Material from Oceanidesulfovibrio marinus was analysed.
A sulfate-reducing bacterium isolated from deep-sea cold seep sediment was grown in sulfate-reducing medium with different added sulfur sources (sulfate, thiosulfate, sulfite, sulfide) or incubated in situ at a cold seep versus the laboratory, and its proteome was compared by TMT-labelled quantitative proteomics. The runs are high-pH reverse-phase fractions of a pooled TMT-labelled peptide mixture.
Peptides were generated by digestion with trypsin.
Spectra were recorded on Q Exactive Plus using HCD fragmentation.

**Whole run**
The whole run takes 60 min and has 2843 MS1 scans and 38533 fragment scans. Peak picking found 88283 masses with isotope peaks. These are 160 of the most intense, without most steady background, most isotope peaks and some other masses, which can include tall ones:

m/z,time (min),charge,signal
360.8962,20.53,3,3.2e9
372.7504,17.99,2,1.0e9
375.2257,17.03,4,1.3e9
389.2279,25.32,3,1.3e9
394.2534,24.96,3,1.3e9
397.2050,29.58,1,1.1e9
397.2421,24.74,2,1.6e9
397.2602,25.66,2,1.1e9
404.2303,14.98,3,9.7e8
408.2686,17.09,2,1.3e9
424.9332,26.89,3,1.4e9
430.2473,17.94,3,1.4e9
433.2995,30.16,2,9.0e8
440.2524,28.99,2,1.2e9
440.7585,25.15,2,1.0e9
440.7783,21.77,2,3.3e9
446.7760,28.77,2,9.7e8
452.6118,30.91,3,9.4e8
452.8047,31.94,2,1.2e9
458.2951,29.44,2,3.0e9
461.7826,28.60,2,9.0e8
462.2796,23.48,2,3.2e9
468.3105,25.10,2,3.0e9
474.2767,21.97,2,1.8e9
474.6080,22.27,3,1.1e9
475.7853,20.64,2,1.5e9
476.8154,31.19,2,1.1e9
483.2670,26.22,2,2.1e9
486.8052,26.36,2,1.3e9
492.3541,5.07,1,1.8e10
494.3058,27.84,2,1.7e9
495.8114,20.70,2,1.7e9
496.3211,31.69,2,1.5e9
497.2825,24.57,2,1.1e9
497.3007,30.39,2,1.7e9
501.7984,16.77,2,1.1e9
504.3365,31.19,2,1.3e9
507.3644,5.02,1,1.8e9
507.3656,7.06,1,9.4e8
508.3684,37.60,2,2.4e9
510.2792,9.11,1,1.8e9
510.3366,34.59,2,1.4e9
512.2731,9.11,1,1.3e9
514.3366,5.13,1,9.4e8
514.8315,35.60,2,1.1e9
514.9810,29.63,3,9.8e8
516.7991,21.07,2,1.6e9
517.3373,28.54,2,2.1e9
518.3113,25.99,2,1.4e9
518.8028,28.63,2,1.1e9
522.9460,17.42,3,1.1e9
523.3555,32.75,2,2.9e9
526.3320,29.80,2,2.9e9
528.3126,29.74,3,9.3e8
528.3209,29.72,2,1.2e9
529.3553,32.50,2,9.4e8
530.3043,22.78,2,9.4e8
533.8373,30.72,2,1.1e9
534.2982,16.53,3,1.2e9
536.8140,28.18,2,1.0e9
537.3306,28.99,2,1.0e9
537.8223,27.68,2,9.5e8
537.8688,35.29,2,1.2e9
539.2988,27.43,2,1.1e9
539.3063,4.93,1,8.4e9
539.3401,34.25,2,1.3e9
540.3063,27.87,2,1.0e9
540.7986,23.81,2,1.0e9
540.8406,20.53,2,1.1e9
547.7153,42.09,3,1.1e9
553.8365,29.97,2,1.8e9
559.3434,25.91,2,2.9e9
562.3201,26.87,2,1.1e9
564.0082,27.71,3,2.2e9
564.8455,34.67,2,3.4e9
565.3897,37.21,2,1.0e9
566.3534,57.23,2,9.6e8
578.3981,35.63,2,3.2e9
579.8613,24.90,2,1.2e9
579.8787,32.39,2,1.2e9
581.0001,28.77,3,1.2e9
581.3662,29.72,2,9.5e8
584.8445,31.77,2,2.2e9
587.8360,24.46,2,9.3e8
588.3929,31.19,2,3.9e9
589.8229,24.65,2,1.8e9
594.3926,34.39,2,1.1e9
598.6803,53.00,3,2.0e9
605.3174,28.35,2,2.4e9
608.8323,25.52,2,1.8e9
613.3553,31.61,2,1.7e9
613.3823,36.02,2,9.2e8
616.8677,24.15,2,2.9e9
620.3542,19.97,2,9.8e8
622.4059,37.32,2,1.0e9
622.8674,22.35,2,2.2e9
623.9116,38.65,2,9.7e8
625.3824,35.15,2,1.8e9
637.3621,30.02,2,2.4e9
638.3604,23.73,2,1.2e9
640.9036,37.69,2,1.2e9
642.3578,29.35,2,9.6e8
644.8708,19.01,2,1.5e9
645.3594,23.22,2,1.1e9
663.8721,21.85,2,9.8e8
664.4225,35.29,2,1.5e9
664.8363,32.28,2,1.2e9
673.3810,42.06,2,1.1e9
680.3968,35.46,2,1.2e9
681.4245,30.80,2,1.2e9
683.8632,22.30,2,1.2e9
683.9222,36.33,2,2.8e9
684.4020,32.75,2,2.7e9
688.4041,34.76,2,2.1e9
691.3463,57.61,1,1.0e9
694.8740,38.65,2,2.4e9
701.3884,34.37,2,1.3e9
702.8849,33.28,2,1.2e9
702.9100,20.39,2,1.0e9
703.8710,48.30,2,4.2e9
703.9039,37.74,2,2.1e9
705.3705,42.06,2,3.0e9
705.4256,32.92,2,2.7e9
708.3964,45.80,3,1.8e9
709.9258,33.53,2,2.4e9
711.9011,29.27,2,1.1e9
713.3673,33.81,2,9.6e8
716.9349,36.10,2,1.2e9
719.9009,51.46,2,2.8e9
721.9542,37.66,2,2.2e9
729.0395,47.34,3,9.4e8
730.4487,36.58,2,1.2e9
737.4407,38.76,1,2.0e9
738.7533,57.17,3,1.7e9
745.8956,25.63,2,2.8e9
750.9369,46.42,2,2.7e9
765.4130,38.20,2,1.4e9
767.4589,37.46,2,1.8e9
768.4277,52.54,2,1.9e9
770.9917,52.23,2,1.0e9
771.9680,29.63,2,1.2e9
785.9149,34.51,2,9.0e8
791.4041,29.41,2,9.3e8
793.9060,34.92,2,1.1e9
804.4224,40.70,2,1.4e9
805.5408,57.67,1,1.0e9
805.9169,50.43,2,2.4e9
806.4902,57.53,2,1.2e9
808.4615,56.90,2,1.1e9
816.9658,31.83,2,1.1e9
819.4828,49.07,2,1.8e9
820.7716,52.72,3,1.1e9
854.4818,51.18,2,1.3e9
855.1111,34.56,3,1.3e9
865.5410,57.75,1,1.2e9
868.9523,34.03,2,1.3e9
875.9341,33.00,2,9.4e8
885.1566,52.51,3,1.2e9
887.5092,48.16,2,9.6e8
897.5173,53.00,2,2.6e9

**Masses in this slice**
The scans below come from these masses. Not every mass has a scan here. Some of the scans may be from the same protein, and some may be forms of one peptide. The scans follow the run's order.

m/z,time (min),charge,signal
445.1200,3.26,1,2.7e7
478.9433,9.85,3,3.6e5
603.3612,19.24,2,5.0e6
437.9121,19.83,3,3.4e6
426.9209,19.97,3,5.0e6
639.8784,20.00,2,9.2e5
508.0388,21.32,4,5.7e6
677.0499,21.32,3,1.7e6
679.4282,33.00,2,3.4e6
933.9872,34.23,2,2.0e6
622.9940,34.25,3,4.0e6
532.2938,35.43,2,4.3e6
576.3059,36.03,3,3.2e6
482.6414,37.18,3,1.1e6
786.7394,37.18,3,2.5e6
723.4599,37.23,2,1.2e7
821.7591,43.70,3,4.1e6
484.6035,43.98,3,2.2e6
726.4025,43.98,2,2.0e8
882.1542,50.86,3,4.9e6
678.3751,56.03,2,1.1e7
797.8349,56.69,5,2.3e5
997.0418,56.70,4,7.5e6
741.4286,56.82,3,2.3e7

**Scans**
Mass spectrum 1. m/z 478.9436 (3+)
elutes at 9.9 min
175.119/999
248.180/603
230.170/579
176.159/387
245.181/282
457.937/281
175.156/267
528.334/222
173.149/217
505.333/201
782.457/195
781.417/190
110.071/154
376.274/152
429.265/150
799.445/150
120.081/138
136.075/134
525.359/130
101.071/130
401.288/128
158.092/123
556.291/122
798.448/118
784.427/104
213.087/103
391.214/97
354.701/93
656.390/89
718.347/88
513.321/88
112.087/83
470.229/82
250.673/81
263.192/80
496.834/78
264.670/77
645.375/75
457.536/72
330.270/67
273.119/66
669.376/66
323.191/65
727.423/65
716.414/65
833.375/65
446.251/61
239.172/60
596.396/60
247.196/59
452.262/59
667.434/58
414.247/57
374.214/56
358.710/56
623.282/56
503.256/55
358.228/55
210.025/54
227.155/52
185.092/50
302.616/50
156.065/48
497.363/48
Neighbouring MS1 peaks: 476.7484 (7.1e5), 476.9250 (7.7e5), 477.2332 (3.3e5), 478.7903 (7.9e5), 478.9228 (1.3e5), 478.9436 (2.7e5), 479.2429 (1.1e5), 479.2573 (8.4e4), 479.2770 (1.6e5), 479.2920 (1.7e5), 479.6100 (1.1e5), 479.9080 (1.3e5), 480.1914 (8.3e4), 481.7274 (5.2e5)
Fragment ions: 101.071: immonium Q; 112.087: immonium R-NH3; 230.170: cleaved tag; 245.181: y2++; 323.191: b3++; 358.228: b1; 358.710: b4++; 376.274: y1; 645.375: b3; 716.414: b4
Candidate: (+229.16)-QMRADDLK(+229.16), 50%
Source protein: DUF4115 domain-containing protein (E8L03_02050, A0ABX6NB19), if the peptide is right

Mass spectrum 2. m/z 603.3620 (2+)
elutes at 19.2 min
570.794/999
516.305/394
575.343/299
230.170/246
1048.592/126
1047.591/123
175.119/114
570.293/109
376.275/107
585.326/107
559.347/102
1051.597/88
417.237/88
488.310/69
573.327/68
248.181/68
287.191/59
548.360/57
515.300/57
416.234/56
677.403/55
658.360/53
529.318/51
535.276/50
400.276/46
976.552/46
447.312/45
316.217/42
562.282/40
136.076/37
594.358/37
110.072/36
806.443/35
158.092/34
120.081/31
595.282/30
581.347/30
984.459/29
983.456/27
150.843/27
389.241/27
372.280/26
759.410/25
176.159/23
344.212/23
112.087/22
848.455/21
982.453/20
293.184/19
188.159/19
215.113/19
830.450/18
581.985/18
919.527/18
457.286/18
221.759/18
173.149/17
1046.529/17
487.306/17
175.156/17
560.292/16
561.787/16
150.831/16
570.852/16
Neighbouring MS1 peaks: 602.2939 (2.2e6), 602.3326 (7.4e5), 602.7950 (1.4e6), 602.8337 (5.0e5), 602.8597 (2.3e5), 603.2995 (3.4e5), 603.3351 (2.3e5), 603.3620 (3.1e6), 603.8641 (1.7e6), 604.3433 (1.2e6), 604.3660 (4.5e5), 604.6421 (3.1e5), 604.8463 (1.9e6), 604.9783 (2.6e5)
Fragment ions: 230.170: cleaved tag; 287.191: b1; 372.280: a2; 376.275: y1; 400.276: b2; 447.312: y2; 529.318: b3; 548.360: y3; 594.358: precursor-H2O++; 658.360: b4; 677.403: y4; 759.410: b5; 806.443: y5; 830.450: b6; 919.527: y6
Candidate: (+229.16)-GLEETAK(+229.16), 90%
Source protein: Deoxyribodipyrimidine photo-lyase (E8L03_13635, A0ABX6NH77)

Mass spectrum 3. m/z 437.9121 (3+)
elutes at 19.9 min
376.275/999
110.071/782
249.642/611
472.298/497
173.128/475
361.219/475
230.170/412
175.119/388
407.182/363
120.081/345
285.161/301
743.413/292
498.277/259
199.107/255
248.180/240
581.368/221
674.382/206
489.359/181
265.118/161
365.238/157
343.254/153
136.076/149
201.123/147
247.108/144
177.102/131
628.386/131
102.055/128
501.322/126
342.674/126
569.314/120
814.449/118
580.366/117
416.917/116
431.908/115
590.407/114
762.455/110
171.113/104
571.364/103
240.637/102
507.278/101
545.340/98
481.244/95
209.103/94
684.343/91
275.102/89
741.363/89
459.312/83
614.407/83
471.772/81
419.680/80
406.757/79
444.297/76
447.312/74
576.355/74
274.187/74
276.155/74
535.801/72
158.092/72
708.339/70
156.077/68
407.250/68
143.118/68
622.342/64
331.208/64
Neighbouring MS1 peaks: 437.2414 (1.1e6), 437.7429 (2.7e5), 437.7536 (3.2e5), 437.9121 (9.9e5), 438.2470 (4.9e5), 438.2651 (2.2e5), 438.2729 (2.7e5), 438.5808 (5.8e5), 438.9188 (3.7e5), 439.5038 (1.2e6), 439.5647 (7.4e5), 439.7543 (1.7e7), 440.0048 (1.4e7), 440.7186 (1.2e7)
Fragment ions: 102.055: immonium E; 110.071: immonium H; 158.092: y1-NH3; 175.119: y1; 209.103: int AH; 230.170: cleaved tag; 240.637: y4-H2O++; 249.642: y4++; 274.187: y2; 276.155: y5-H2O++; 285.161: y5++; 342.674: y6++; 343.254: b1; 361.219: y3; 431.908: precursor-H2O+++; 444.297: a2; 472.298: b2; 498.277: y4; 569.314: y5; 571.364: b3; 628.386: b4; 684.343: y6; 741.363: y7; 743.413: b5; 814.449: b6
Candidate: (+229.16)-LEVGN(+0.98)AHSVR, 99%
Source protein: DUF4115 domain-containing protein (E8L03_02050, A0ABX6NB19)

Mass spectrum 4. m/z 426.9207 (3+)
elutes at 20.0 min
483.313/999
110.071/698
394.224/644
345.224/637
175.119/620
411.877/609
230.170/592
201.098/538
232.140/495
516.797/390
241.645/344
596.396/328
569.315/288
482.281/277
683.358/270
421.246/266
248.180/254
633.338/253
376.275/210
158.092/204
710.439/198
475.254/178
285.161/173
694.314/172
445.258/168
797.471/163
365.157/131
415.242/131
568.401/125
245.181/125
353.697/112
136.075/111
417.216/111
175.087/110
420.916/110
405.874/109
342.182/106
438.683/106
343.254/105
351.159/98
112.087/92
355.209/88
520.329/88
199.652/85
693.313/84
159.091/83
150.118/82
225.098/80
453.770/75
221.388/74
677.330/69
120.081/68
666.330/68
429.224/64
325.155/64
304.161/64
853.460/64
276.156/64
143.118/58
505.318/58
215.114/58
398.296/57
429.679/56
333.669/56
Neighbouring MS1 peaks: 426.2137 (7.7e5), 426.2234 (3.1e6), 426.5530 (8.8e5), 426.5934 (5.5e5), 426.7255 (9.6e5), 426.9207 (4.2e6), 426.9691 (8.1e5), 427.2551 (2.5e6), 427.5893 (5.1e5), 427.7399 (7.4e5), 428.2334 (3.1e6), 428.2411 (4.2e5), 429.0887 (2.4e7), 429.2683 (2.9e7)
Fragment ions: 110.071: immonium H; 112.087: immonium R-NH3; 158.092: y1-NH3; 175.119: y1; 215.114: y2-NH3; 225.098: int SH; 230.170: cleaved tag; 232.140: y2; 241.645: y4++; 276.156: y5-H2O++; 285.161: y5++; 333.669: y6-NH3++; 342.182: y6++; 345.224: y3; 398.296: a2; 420.916: precursor-H2O+++; 421.246: precursor-NH3+++; 482.281: y4; 483.313: b3; 568.401: a4; 569.315: y5; 596.396: b4; 666.330: y6-NH3; 683.358: y6; 710.439: b5; 797.471: b6; 853.460: y8
Candidate: (+229.16)-PVGINSHIGR, 99%
Source protein: Haloacid dehalogenase-like hydrolase (DQK91_02705, A0A6P1ZM81)

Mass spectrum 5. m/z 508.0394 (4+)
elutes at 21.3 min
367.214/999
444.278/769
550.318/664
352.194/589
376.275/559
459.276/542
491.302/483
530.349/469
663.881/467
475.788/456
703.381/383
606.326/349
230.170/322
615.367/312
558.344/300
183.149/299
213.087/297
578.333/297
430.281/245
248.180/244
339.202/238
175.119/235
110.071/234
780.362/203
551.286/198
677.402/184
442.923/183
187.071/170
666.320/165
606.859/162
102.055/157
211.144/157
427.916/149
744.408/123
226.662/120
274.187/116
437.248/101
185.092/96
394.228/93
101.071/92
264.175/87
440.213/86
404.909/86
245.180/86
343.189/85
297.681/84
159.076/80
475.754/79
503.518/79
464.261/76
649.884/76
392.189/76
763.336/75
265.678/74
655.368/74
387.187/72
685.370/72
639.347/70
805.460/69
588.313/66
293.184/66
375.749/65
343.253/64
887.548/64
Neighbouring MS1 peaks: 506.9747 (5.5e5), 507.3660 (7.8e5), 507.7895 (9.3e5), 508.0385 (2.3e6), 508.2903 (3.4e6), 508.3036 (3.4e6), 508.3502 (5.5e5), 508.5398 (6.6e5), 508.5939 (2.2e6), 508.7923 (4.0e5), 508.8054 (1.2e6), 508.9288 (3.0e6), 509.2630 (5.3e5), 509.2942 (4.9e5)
Fragment ions: 110.071: immonium H; 185.092: int PD-CO; 213.087: int PD; 230.170: cleaved tag; 343.189: y4-H2O++; 352.194: y4++; 367.214: b5+++; 375.749: b2++; 376.275: y1; 404.909: b6+++; 440.213: int PDLN; 442.923: b7+++; 444.278: b3++; 491.302: y2; 550.318: b5++; 588.313: y3-H2O; 606.326: y3; 606.859: b6++; 655.368: b7-NH3++; 663.881: b7++; 685.370: y4-H2O; 703.381: y4; 887.548: b3
Candidate: (+229.16)-K(+229.16)YHPDLNPDDK(+229.16), 99%
Source protein: J domain-containing protein (DQK91_14940, A0A6P1ZGH8)

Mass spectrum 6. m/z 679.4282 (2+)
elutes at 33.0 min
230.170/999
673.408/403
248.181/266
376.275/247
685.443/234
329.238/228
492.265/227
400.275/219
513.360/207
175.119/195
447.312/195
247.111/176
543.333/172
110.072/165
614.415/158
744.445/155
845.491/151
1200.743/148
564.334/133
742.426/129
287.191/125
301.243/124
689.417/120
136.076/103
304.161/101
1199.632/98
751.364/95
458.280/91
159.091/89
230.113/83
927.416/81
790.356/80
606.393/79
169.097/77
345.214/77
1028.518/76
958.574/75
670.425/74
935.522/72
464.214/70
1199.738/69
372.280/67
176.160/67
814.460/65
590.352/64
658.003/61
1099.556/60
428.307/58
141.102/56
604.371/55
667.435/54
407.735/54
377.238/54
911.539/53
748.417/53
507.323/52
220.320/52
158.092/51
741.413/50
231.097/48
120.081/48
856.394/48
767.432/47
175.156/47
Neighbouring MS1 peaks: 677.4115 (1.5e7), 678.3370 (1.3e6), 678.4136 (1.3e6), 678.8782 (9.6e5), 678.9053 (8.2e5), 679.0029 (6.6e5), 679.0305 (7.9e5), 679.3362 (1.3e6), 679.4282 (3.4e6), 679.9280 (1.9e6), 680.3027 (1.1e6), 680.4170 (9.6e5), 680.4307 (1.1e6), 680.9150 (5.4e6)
Fragment ions: 230.170: cleaved tag; 287.191: b1; 372.280: a2; 376.275: y1; 400.275: b2; 447.312: y2; 513.360: b3; 667.435: b5-H2O; 670.425: precursor-H2O++; 673.408: y4; 685.443: b5; 744.445: y5; 845.491: y6; 911.539: b7; 958.574: y7
Candidate: (+229.16)-GLLTAPEAK(+229.16), 99%
Source protein: DUF58 domain-containing protein (E8L03_00265, A0ABX6NA26)

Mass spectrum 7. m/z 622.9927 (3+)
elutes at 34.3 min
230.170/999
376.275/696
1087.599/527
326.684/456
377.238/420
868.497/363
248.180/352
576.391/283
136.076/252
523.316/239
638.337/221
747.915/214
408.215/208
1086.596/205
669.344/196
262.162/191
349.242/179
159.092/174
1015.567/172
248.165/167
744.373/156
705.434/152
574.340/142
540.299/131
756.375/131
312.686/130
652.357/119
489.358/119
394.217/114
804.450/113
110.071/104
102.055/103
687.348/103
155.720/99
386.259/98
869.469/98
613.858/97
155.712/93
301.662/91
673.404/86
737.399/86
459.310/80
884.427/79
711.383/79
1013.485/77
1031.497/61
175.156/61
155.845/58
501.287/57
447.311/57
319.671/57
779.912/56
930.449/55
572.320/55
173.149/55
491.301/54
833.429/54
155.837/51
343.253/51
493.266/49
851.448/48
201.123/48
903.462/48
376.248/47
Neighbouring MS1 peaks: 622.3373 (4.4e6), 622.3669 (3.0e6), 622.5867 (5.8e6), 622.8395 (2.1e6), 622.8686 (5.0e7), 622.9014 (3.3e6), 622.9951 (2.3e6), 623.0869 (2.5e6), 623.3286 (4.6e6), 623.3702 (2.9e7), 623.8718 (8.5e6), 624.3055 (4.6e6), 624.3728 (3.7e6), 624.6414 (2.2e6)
Fragment ions: 102.055: immonium E; 159.092: immonium W; 230.170: cleaved tag; 262.162: y2++; 319.671: y3++; 376.275: y1; 459.310: y2-CH4SO; 501.287: b3; 523.316: y2; 572.320: b4; 574.340: y3-CH4SO; 638.337: y3; 669.344: b5-H2O; 673.404: y4-CH4SO; 687.348: b5; 737.399: y4; 744.373: b6; 930.449: b7; 1013.485: b8-H2O; 1031.497: b8
Candidate: (+229.16)-EAAAN(+0.98)GWTVVDM(+15.99)K(+229.16), 99%
Source protein: Haloacid dehalogenase-like hydrolase (DQK91_02705, A0A6P1ZM81)

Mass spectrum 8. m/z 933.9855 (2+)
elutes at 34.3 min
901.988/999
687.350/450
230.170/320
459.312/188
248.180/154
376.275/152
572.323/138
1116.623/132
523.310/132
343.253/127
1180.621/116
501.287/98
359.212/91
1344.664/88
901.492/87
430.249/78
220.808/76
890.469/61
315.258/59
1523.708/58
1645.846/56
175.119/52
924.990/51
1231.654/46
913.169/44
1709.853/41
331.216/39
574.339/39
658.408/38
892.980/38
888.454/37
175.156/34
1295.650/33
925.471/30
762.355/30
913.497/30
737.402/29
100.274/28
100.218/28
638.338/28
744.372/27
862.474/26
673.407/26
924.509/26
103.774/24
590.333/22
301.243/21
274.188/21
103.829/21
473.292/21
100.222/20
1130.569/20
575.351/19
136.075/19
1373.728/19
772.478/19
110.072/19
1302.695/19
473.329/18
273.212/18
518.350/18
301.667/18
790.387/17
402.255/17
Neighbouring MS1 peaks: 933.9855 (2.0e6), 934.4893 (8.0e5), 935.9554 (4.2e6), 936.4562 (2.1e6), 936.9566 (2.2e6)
The same neutral mass as scan 7, in a different charge state and at about the same time. The peaks in common include scan 7's b3, b4, b5, b6, y1, y2, y3 and y4.
Fragment ions: 230.170: cleaved tag; 331.216: a1; 359.212: b1; 376.275: y1; 402.255: a2; 430.249: b2; 459.312: y2-CH4SO; 473.292: a3; 501.287: b3; 523.310: y2; 572.323: b4; 574.339: y3-CH4SO; 638.338: y3; 673.407: y4-CH4SO; 687.350: b5; 737.402: y4; 744.372: b6; 772.478: y5-CH4SO; 901.988: precursor-CH4SO++; 925.471: precursor-NH3++; 1116.623: y8-CH4SO; 1130.569: b9; 1180.621: y8; 1231.654: y9-CH4SO; 1295.650: y9; 1302.695: y10-CH4SO; 1344.664: b11; 1373.728: y11-CH4SO
Candidate: (+229.16)-EAAAN(+0.98)GWTVVDM(+15.99)K(+229.16), 99%
Source protein: Haloacid dehalogenase-like hydrolase (DQK91_02705, A0A6P1ZM81)

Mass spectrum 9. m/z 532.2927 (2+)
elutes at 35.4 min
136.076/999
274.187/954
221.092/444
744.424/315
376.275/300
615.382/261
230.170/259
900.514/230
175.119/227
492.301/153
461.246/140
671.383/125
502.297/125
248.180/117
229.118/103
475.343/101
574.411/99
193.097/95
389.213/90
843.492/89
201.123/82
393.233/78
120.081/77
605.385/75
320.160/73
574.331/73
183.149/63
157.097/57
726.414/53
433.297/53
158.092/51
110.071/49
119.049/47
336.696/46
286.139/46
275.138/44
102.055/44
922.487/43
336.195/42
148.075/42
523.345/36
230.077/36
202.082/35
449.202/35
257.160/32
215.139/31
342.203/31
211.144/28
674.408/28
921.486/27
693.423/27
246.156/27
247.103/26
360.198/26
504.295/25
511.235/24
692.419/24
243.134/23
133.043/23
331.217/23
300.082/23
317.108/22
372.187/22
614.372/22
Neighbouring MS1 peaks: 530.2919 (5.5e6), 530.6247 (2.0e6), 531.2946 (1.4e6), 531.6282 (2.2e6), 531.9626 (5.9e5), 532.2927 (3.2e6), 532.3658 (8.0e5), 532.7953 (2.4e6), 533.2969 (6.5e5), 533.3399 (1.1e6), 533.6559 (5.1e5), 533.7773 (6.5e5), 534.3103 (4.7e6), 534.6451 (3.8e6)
Fragment ions: 102.055: immonium E; 136.076: immonium Y; 157.097: int GV; 158.092: y1-NH3; 175.119: y1; 193.097: a2; 201.123: int VE-CO; 215.139: int EL-CO; 221.092: b2; 229.118: int VE; 243.134: int EL; 257.160: y2-NH3; 274.187: y2; 286.139: int GVE; 320.160: b3; 342.203: int VEL; 372.187: y3-NH3; 389.213: y3; 449.202: b4; 502.297: y4; 615.382: y5; 726.414: y6-H2O; 744.424: y6; 843.492: y7; 900.514: y8
Candidate: YGVELLDVR, 99%
Source protein: Protein HflC (hflC, A0A6P1ZMA4)

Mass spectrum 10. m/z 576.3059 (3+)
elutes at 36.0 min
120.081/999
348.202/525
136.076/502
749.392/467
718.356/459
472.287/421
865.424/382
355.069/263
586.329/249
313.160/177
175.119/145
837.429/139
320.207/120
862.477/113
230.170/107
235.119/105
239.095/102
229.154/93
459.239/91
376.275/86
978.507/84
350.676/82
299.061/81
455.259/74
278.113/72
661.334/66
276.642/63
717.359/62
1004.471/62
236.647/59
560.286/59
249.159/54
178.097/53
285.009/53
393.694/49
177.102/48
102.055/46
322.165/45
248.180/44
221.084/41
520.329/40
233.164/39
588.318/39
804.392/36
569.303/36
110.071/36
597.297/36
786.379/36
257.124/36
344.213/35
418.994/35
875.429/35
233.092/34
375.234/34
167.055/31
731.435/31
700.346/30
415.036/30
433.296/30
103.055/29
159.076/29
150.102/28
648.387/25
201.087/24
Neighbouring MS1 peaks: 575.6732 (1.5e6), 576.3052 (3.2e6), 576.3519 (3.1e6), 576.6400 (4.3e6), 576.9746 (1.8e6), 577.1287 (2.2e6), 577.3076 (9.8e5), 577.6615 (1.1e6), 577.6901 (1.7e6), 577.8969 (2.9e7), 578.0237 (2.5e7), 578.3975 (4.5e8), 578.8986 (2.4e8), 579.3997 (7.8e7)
Fragment ions: 120.081: immonium F; 136.076: immonium Y; 159.076: int TG; 175.119: y1; 230.170: cleaved tag; 236.647: y4++; 278.113: int YN; 344.213: b1; 375.234: y3; 455.259: y4-NH3; 459.239: b2; 472.287: y4; 560.286: b3; 569.303: y5-NH3; 586.329: y5; 661.334: b4; 700.346: b5-H2O; 718.356: b5; 749.392: y6; 837.429: a6; 862.477: y7; 865.424: b6; 978.507: b7
Candidate: (+229.16)-NDTTGFIYNPSLR, 99%
Source protein: DUF4115 domain-containing protein (E8L03_02050, A0ABX6NB19)

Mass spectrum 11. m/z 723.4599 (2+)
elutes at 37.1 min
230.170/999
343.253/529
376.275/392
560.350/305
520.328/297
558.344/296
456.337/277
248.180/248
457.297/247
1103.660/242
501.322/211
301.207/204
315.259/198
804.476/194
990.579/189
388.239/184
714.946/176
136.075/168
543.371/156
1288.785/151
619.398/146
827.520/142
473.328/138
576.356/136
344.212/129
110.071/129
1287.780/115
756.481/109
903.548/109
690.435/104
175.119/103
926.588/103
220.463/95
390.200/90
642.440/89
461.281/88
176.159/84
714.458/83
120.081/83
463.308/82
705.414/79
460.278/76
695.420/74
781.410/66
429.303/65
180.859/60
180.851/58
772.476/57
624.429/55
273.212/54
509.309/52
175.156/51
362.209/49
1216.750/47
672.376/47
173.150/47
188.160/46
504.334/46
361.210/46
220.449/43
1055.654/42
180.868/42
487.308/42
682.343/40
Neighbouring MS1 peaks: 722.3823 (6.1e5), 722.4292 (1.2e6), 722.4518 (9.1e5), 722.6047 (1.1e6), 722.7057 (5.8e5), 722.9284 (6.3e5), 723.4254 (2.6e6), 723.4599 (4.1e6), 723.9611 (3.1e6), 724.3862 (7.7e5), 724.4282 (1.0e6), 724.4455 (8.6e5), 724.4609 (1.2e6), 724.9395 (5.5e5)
Fragment ions: 230.170: cleaved tag; 315.259: a1; 343.253: b1; 376.275: y1; 456.337: b2; 463.308: y2; 520.328: y3; 543.371: b3; 619.398: y4; 624.429: b4-H2O; 642.440: b4; 690.435: y5; 714.458: precursor-H2O++; 714.946: precursor-NH3++; 756.481: b5; 804.476: y6; 827.520: b6; 903.548: y7; 926.588: b7; 990.579: y8; 1103.660: y9
Candidate: (+229.16)-IISVNAVGSK(+229.16), 99%
Source protein: PH regulation protein F (DQK91_07840, A0A6P1ZIG5)

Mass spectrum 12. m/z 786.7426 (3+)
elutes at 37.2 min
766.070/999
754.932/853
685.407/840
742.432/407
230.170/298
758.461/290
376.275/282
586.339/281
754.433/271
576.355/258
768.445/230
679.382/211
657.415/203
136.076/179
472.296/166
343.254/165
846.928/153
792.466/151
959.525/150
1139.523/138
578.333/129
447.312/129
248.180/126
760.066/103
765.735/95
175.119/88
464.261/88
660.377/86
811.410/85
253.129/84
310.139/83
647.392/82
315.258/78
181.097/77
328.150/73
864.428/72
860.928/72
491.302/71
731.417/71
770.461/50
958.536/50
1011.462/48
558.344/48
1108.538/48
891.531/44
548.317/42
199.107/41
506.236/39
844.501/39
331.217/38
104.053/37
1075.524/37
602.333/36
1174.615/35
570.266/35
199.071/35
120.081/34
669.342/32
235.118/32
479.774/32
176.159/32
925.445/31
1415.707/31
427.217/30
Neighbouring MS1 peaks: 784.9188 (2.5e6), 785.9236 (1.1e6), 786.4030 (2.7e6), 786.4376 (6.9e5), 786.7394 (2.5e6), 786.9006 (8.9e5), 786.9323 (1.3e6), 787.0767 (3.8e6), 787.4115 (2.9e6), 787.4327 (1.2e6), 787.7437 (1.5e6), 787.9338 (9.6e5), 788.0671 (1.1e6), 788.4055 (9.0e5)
Fragment ions: 104.053: immonium M; 136.076: immonium Y; 230.170: cleaved tag; 310.139: int PTE-H2O; 315.258: a1; 328.150: int PTE; 343.254: b1; 376.275: y1; 427.217: int PTEV; 491.302: y2; 558.344: a3; 578.333: y3; 586.339: b3; 679.382: y4; 792.466: y5; 864.428: b5; 891.531: y6; 1011.462: b6; 1075.524: b7-CH4SO; 1139.523: b7
Candidate: (+229.16)-IQDYDM(+15.99)QPTEVLTSDK(+229.16) selected as M+1, 99%
Source protein: Protein HflC (hflC, A0A6P1ZMA4)

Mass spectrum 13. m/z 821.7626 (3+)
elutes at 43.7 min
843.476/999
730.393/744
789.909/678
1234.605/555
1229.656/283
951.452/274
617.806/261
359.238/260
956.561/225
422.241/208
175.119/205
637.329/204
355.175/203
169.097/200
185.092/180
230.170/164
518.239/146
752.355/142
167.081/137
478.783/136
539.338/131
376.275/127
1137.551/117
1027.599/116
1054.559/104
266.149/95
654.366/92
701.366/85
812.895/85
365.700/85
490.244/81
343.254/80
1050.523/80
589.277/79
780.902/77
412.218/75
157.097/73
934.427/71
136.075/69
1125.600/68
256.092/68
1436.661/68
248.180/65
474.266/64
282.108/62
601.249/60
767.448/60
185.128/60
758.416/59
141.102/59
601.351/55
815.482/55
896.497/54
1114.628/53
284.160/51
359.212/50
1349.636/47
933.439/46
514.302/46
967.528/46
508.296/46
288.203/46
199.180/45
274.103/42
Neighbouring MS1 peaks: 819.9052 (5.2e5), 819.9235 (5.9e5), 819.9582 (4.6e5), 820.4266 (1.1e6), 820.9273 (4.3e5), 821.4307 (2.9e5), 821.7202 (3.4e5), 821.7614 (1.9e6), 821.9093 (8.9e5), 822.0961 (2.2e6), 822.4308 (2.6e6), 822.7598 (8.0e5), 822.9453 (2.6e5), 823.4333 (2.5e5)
Fragment ions: 136.075: immonium Y; 157.097: int PS-CO; 167.081: int PS-H2O; 175.119: y1; 185.092: int PS; 185.128: int IA; 230.170: cleaved tag; 256.092: int SGE-H2O; 266.149: int PSV-H2O; 274.103: int SGE; 284.160: int PSV; 288.203: y2; 343.254: b1; 359.238: y3; 412.218: int PSVQ; 474.266: y4; 601.351: b4; 617.806: y11++; 637.329: y5; 730.393: b5; 752.355: y6; 815.482: a6; 843.476: b6; 933.439: y8-H2O; 934.427: y8-NH3; 951.452: y8; 956.561: b7; 1027.599: b8; 1050.523: y9; 1114.628: b9; 1137.551: y10; 1229.656: b10; 1234.605: y11; 1349.636: y12; 1436.661: y13
Candidate: (+229.16)-INSGELIASDPSVQADYDALR, 90%
Source protein: Flagellin (E8L03_09985, A0ABX6NF97)

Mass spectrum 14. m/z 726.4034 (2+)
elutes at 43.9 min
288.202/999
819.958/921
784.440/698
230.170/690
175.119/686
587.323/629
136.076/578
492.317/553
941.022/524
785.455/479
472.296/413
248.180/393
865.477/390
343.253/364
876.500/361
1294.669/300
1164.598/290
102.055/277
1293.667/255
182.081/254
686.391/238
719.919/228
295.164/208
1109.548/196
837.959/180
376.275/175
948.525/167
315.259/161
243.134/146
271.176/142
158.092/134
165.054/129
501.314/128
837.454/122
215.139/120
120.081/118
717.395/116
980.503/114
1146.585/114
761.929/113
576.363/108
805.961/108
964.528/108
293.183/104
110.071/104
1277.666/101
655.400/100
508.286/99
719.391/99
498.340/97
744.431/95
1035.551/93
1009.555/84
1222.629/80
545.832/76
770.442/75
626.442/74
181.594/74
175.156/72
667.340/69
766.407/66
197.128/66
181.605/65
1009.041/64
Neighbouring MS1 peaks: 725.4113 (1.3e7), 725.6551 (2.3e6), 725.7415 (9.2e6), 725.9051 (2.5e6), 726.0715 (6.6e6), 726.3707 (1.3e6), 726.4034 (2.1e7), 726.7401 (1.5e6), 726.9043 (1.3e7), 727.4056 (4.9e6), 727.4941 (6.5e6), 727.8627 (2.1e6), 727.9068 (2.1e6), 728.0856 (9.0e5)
Fragment ions: 102.055: immonium E; 136.076: immonium Y; 158.092: y1-NH3; 175.119: y1; 215.139: int EL-CO; 230.170: cleaved tag; 243.134: int EL; 271.176: y2-NH3; 288.202: y2; 315.259: a1; 343.253: b1; 472.296: b2; 587.323: b3; 667.340: y5; 686.391: b4; 717.395: precursor-H2O++; 766.407: y6; 785.455: b5; 865.477: y7; 948.525: b6; 980.503: y8; 1035.551: b7; 1109.548: y9; 1146.585: b8-H2O; 1164.598: b8
Candidate: (+229.16)-LEDVVYSELR, 99%
Source protein: Protein HflC (hflC, A0A6P1ZMA4)

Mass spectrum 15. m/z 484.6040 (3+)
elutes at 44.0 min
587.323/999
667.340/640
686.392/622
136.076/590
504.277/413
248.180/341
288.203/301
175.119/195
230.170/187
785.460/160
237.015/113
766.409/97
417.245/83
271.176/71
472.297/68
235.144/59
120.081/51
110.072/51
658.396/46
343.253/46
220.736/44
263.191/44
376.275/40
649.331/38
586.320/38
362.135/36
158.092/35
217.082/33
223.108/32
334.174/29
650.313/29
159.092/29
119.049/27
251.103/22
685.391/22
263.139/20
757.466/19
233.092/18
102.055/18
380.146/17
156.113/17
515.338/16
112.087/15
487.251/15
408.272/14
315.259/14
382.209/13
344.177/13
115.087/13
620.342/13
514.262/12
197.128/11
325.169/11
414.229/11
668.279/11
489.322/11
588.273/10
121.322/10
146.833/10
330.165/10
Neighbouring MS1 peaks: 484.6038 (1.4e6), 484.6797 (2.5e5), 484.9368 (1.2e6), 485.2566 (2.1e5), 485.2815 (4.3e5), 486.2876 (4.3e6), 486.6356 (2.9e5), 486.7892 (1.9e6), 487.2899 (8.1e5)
The same neutral mass as scan 14, in a different charge state and at about the same time. The peaks in common include that scan's b2, b3, b4, b5, y1, y2, y5 and y6.
Fragment ions: 102.055: immonium E; 112.087: immonium R-NH3; 136.076: immonium Y; 158.092: y1-NH3; 175.119: y1; 217.082: int SE; 223.108: int YS-CO; 230.170: cleaved tag; 233.092: int YS-H2O; 235.144: int VY-CO; 251.103: int YS; 263.139: int VY; 271.176: y2-NH3; 288.203: y2; 315.259: a1; 325.169: y5-H2O++; 330.165: int SEL; 334.174: y5++; 343.253: b1; 362.135: int YSE-H2O; 380.146: int YSE; 417.245: y3; 472.297: b2; 487.251: y4-NH3; 504.277: y4; 587.323: b3; 649.331: y5-H2O; 650.313: y5-NH3; 658.396: a4; 667.340: y5; 686.392: b4; 757.466: a5; 766.409: y6; 785.460: b5
Candidate: (+229.16)-LEDVVYSELR, 99%
Source protein: Protein HflC (hflC, A0A6P1ZMA4)

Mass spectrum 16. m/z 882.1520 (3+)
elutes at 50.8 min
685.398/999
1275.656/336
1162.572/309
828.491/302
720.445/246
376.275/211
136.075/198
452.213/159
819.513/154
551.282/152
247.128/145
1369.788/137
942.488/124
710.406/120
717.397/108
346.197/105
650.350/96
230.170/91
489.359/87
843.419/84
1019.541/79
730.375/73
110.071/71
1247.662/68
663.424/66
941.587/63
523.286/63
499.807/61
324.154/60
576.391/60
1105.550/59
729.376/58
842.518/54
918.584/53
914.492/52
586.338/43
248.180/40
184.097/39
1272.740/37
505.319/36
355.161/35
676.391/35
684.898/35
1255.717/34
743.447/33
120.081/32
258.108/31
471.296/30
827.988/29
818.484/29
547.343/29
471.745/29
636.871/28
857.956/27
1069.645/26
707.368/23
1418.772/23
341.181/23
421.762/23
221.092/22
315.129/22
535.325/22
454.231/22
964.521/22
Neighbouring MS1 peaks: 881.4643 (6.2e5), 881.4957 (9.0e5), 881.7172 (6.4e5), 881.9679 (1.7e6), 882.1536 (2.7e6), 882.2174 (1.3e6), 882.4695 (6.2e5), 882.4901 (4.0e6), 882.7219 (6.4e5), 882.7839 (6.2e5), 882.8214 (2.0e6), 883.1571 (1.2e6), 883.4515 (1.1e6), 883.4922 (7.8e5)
Fragment ions: 136.075: immonium Y; 221.092: int YG; 230.170: cleaved tag; 258.108: int EQ; 324.154: int PPE; 355.161: int PEQ; 376.275: y1; 452.213: int PPEQ; 454.231: int PEQV; 489.359: y2; 551.282: int PPEQV; 576.391: y3; 636.871: y10++; 650.350: int PPEQVV; 663.424: y4; 676.391: y11-H2O++; 685.398: y11++; 720.445: y5; 729.376: b4; 819.513: y6; 843.419: b5; 914.492: a6; 918.584: y7; 942.488: b6; 1105.550: b7; 1162.572: b8; 1247.662: a9; 1255.717: y10-NH3; 1272.740: y10; 1275.656: b9; 1369.788: y11
Candidate: (+229.16)-PWTDNVYGIPPEQVVGSSIK(+229.16), 99%
Source protein: Haloacid dehalogenase-like hydrolase (DQK91_02705, A0A6P1ZM81)

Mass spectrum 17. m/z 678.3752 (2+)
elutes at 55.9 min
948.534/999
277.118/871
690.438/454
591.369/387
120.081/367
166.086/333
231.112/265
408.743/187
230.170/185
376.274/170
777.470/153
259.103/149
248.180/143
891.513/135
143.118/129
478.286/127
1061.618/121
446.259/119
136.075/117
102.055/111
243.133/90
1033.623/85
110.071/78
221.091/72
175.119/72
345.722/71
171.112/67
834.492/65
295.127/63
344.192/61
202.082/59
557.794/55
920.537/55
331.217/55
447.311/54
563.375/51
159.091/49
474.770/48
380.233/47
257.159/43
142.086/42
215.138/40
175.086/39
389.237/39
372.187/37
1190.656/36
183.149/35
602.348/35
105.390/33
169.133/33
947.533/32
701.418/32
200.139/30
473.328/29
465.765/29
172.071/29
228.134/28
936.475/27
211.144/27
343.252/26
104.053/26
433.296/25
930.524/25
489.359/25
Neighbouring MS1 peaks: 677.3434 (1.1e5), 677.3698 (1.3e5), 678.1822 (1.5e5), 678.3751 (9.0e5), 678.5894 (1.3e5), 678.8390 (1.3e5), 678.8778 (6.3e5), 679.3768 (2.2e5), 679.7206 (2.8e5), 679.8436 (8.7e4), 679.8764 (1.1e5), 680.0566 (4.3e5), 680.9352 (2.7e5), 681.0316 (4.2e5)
Fragment ions: 102.055: immonium E; 120.081: immonium F; 143.118: int GI-CO; 166.086: y1; 171.112: int GI; 172.071: int GGG; 202.082: int SGG; 215.138: int IE-CO; 228.134: int GGI; 230.170: cleaved tag; 243.133: int IE; 259.103: int SGGG; 277.118: y2-H2O; 295.127: y2; 331.217: b1; 478.286: b2; 563.375: a3; 591.369: b3; 690.438: b4; 777.470: b5; 834.492: b6; 891.513: b7; 920.537: a8; 930.524: b8-H2O; 948.534: b8; 1033.623: a9; 1061.618: b9; 1190.656: b10
Candidate: (+229.16)-TFIVSGGGIEF, 99%
Source protein: Haloacid dehalogenase-like hydrolase (DQK91_02705, A0A6P1ZM81)

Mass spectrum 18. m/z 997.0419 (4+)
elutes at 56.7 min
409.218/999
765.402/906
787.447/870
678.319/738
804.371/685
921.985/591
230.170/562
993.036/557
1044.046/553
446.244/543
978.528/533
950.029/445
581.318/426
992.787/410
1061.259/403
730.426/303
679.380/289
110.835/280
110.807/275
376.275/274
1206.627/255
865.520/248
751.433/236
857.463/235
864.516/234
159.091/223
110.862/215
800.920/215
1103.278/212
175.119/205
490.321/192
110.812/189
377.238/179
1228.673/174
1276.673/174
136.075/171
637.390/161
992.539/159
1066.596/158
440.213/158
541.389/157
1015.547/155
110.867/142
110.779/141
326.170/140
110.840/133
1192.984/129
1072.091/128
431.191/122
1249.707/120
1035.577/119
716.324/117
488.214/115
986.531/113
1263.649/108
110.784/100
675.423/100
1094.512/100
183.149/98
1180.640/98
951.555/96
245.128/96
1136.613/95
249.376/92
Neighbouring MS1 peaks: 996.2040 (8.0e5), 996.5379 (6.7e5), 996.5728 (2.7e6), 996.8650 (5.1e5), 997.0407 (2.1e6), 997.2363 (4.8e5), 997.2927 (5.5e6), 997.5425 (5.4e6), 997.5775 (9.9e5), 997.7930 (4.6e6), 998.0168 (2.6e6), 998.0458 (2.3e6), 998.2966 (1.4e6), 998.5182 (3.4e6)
Fragment ions: 159.091: immonium W; 175.119: y1; 230.170: cleaved tag; 326.170: int PLD; 409.218: y3; 440.213: int PLDN; 446.244: b2; 581.318: b6++; 678.319: y6; 679.380: b8++; 730.426: y11++; 765.402: b10++; 787.447: y12++; 800.920: b11++; 804.371: b5; 857.463: b12++; 921.985: b13++; 950.029: y15++; 978.528: b14++; 992.539: precursor-H2O++++; 992.787: precursor-NH3++++; 993.036: precursor-NH3++++ M+1; 1015.547: y16++; 1035.577: y7; 1044.046: b15++; 1061.259: y25+++; 1072.091: y17++; 1103.278: b24+++; 1136.613: y18++; 1180.640: y28+++; 1192.984: b27+++; 1206.627: b18++; 1228.673: y20++; 1249.707: y9; 1263.649: b19++
Candidate: (+229.16)-TDGWDK(+229.16)PVGDALEIMPLDNPLTLK(+229.16)PGDSFR, 99%
Source protein: DUF4198 domain-containing protein (E8L03_04245, A0ABX6NCW3)

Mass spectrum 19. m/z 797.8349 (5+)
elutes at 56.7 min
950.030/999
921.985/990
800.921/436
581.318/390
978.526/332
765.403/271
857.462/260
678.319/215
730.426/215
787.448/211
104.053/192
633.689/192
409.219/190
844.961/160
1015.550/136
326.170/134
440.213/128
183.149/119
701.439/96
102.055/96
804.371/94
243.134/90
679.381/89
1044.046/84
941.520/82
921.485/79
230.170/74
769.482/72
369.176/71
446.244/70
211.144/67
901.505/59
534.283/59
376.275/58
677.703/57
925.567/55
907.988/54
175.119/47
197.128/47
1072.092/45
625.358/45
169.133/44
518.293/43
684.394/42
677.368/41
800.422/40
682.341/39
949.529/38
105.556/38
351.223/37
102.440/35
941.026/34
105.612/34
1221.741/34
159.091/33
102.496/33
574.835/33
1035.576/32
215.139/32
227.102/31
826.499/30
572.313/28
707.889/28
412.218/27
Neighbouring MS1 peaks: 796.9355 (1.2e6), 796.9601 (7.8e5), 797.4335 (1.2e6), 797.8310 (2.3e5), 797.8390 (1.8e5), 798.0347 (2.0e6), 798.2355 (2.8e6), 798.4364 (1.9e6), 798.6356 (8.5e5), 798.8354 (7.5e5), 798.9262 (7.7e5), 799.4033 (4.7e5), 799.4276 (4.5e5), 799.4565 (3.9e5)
The same neutral mass as scan 18, at another charge and at about the same time. Recurring here: that scan's y3, y6, y7, y11++, y12++, y15++, y16++ and y17++.
Fragment ions: 102.055: immonium E; 104.053: immonium M; 159.091: immonium W; 169.133: int PV-CO; 175.119: y1; 183.149: int PL-CO; 197.128: int PV; 211.144: int PL; 215.139: int LT; 230.170: cleaved tag; 243.134: int LE; 326.170: int PLD; 369.176: int PVGD; 409.219: y3; 440.213: int PLDN; 446.244: b2; 518.293: y7++; 572.313: b6-H2O++; 574.835: y8++; 581.318: b6++; 625.358: y9++; 633.689: y15+++; 677.368: y16+++; 677.703: y16+++ M+1; 678.319: y6; 679.381: b8++; 707.889: b9++; 730.426: y11++; 765.403: b10++; 787.448: y12++; 800.921: b11++; 804.371: b5; 844.961: y13++; 857.462: b12++; 901.505: y14++; 921.985: b13++; 941.026: y15-H2O++; 941.520: y15-NH3++; 950.030: y15++; 978.526: b14++; 1015.550: y16++; 1035.576: y7; 1044.046: b15++; 1072.092: y17++
Candidate: (+229.16)-TDGWDK(+229.16)PVGDALEIMPLDNPLTLK(+229.16)PGDSFR, 99%
Source protein: DUF4198 domain-containing protein (E8L03_04245, A0ABX6NCW3)

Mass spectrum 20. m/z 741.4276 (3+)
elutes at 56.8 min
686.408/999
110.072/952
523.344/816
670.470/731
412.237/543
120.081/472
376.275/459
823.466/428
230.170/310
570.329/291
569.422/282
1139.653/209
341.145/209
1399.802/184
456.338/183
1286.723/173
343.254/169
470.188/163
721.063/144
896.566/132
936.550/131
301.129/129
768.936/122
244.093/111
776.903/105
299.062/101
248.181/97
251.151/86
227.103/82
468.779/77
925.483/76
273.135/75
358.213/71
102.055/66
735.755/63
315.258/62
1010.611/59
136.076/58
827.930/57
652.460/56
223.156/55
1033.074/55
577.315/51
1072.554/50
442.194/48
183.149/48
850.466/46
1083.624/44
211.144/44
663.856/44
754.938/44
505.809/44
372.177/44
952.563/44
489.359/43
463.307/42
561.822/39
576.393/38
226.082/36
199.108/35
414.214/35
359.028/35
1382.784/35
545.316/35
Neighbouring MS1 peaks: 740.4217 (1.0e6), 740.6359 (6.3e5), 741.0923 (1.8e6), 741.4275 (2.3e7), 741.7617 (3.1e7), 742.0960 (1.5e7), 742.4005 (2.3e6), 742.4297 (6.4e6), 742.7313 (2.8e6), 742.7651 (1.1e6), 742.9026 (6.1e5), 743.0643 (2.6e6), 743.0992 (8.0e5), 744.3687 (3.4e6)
Fragment ions: 102.055: immonium E; 110.072: immonium H; 120.081: immonium F; 136.076: immonium Y; 199.108: int TP; 223.156: int LH-CO; 226.082: int EN-H2O; 227.103: int PE; 230.170: cleaved tag; 244.093: int EN; 251.151: int LH; 273.135: int HY-CO; 301.129: int HY; 315.258: a1; 341.145: int PEN; 343.254: b1; 376.275: y1; 412.237: y4++; 414.214: int LHY; 442.194: int TPEN; 456.338: b2; 468.779: y5++; 470.188: int PENE; 523.344: y2; 569.422: b3; 652.460: b4-H2O; 663.856: y8++; 670.470: b4; 686.408: y3; 735.755: precursor-NH3+++; 768.936: b11++; 776.903: y10++; 823.466: y4; 850.466: b12++; 896.566: b6; 936.550: y5; 1010.611: b7; 1083.624: y6; 1139.653: b8; 1286.723: b9; 1382.784: b10-NH3; 1399.802: b10
Candidate: (+229.16)-LLLTPENEFLHYFK(+229.16), 99%
Source protein: Protein HflC (hflC, A0A6P1ZMA4)

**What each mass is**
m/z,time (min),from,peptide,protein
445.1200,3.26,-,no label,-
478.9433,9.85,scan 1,(+229.16)-QMRADDLK(+229.16) (only a guess),"DUF4115 domain-containing protein (A0ABX6NB19), if the peptide is right"
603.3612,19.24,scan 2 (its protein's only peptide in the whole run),(+229.16)-GLEETAK(+229.16),Deoxyribodipyrimidine photo-lyase (A0ABX6NH77) (rests on one peptide)
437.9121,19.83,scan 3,(+229.16)-LEVGN(+0.98)AHSVR,DUF4115 domain-containing protein (A0ABX6NB19)
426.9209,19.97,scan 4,(+229.16)-PVGINSHIGR,Haloacid dehalogenase-like hydrolase (A0A6P1ZM81)
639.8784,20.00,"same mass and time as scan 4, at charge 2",(+229.16)-PVGINSHIGR,Haloacid dehalogenase-like hydrolase (A0A6P1ZM81)
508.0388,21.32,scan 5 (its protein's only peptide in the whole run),(+229.16)-K(+229.16)YHPDLNPDDK(+229.16),J domain-containing protein (A0A6P1ZGH8) (rests on one peptide)
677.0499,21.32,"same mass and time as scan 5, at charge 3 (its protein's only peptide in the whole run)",(+229.16)-K(+229.16)YHPDLNPDDK(+229.16),J domain-containing protein (A0A6P1ZGH8) (rests on one peptide)
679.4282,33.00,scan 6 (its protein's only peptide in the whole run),(+229.16)-GLLTAPEAK(+229.16),DUF58 domain-containing protein (A0ABX6NA26) (rests on one peptide)
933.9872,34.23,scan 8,(+229.16)-EAAAN(+0.98)GWTVVDM(+15.99)K(+229.16),Haloacid dehalogenase-like hydrolase (A0A6P1ZM81)
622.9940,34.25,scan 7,(+229.16)-EAAAN(+0.98)GWTVVDM(+15.99)K(+229.16),Haloacid dehalogenase-like hydrolase (A0A6P1ZM81)
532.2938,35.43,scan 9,YGVELLDVR,hflC
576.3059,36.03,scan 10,(+229.16)-NDTTGFIYNPSLR,DUF4115 domain-containing protein (A0ABX6NB19)
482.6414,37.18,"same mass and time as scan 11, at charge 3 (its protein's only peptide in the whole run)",(+229.16)-IISVNAVGSK(+229.16),PH regulation protein F (A0A6P1ZIG5) (rests on one peptide)
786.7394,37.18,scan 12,(+229.16)-IQDYDM(+15.99)QPTEVLTSDK(+229.16) selected as M+1,hflC
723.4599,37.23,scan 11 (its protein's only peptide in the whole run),(+229.16)-IISVNAVGSK(+229.16),PH regulation protein F (A0A6P1ZIG5) (rests on one peptide)
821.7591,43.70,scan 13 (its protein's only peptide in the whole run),(+229.16)-INSGELIASDPSVQADYDALR,Flagellin (A0ABX6NF97) (rests on one peptide)
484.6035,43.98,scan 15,(+229.16)-LEDVVYSELR,hflC
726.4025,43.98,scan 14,(+229.16)-LEDVVYSELR,hflC
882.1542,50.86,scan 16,(+229.16)-PWTDNVYGIPPEQVVGSSIK(+229.16),Haloacid dehalogenase-like hydrolase (A0A6P1ZM81)
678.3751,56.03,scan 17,(+229.16)-TFIVSGGGIEF,Haloacid dehalogenase-like hydrolase (A0A6P1ZM81)
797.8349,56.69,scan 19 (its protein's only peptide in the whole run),(+229.16)-TDGWDK(+229.16)PVGDALEIMPLDNPLTLK(+229.16)PGDSFR,DUF4198 domain-containing protein (A0ABX6NCW3) (rests on one peptide)
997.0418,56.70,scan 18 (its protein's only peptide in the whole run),(+229.16)-TDGWDK(+229.16)PVGDALEIMPLDNPLTLK(+229.16)PGDSFR,DUF4198 domain-containing protein (A0ABX6NCW3) (rests on one peptide)
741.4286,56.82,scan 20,(+229.16)-LLLTPENEFLHYFK(+229.16),hflC

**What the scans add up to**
- Scans 3 and 10: 2 peptides of DUF4115 domain-containing protein (E8L03_02050, A0ABX6NB19). These scans cover residues 111-123 and 319-328 of its 349 residues. Scan 1 may belong here too.
- Scans 4, 7, 8, 16 and 17: 4 peptides of Haloacid dehalogenase-like hydrolase (DQK91_02705, A0A6P1ZM81). These scans cover residues 180-190, 193-212, 240-249 and 301-313 of its 325 residues.
- Scans 9, 12, 14, 15 and 20: 4 peptides of Protein HflC (hflC, A0A6P1ZMA4). These scans cover residues 65-80, 113-122, 156-164 and 268-281 of its 281 residues.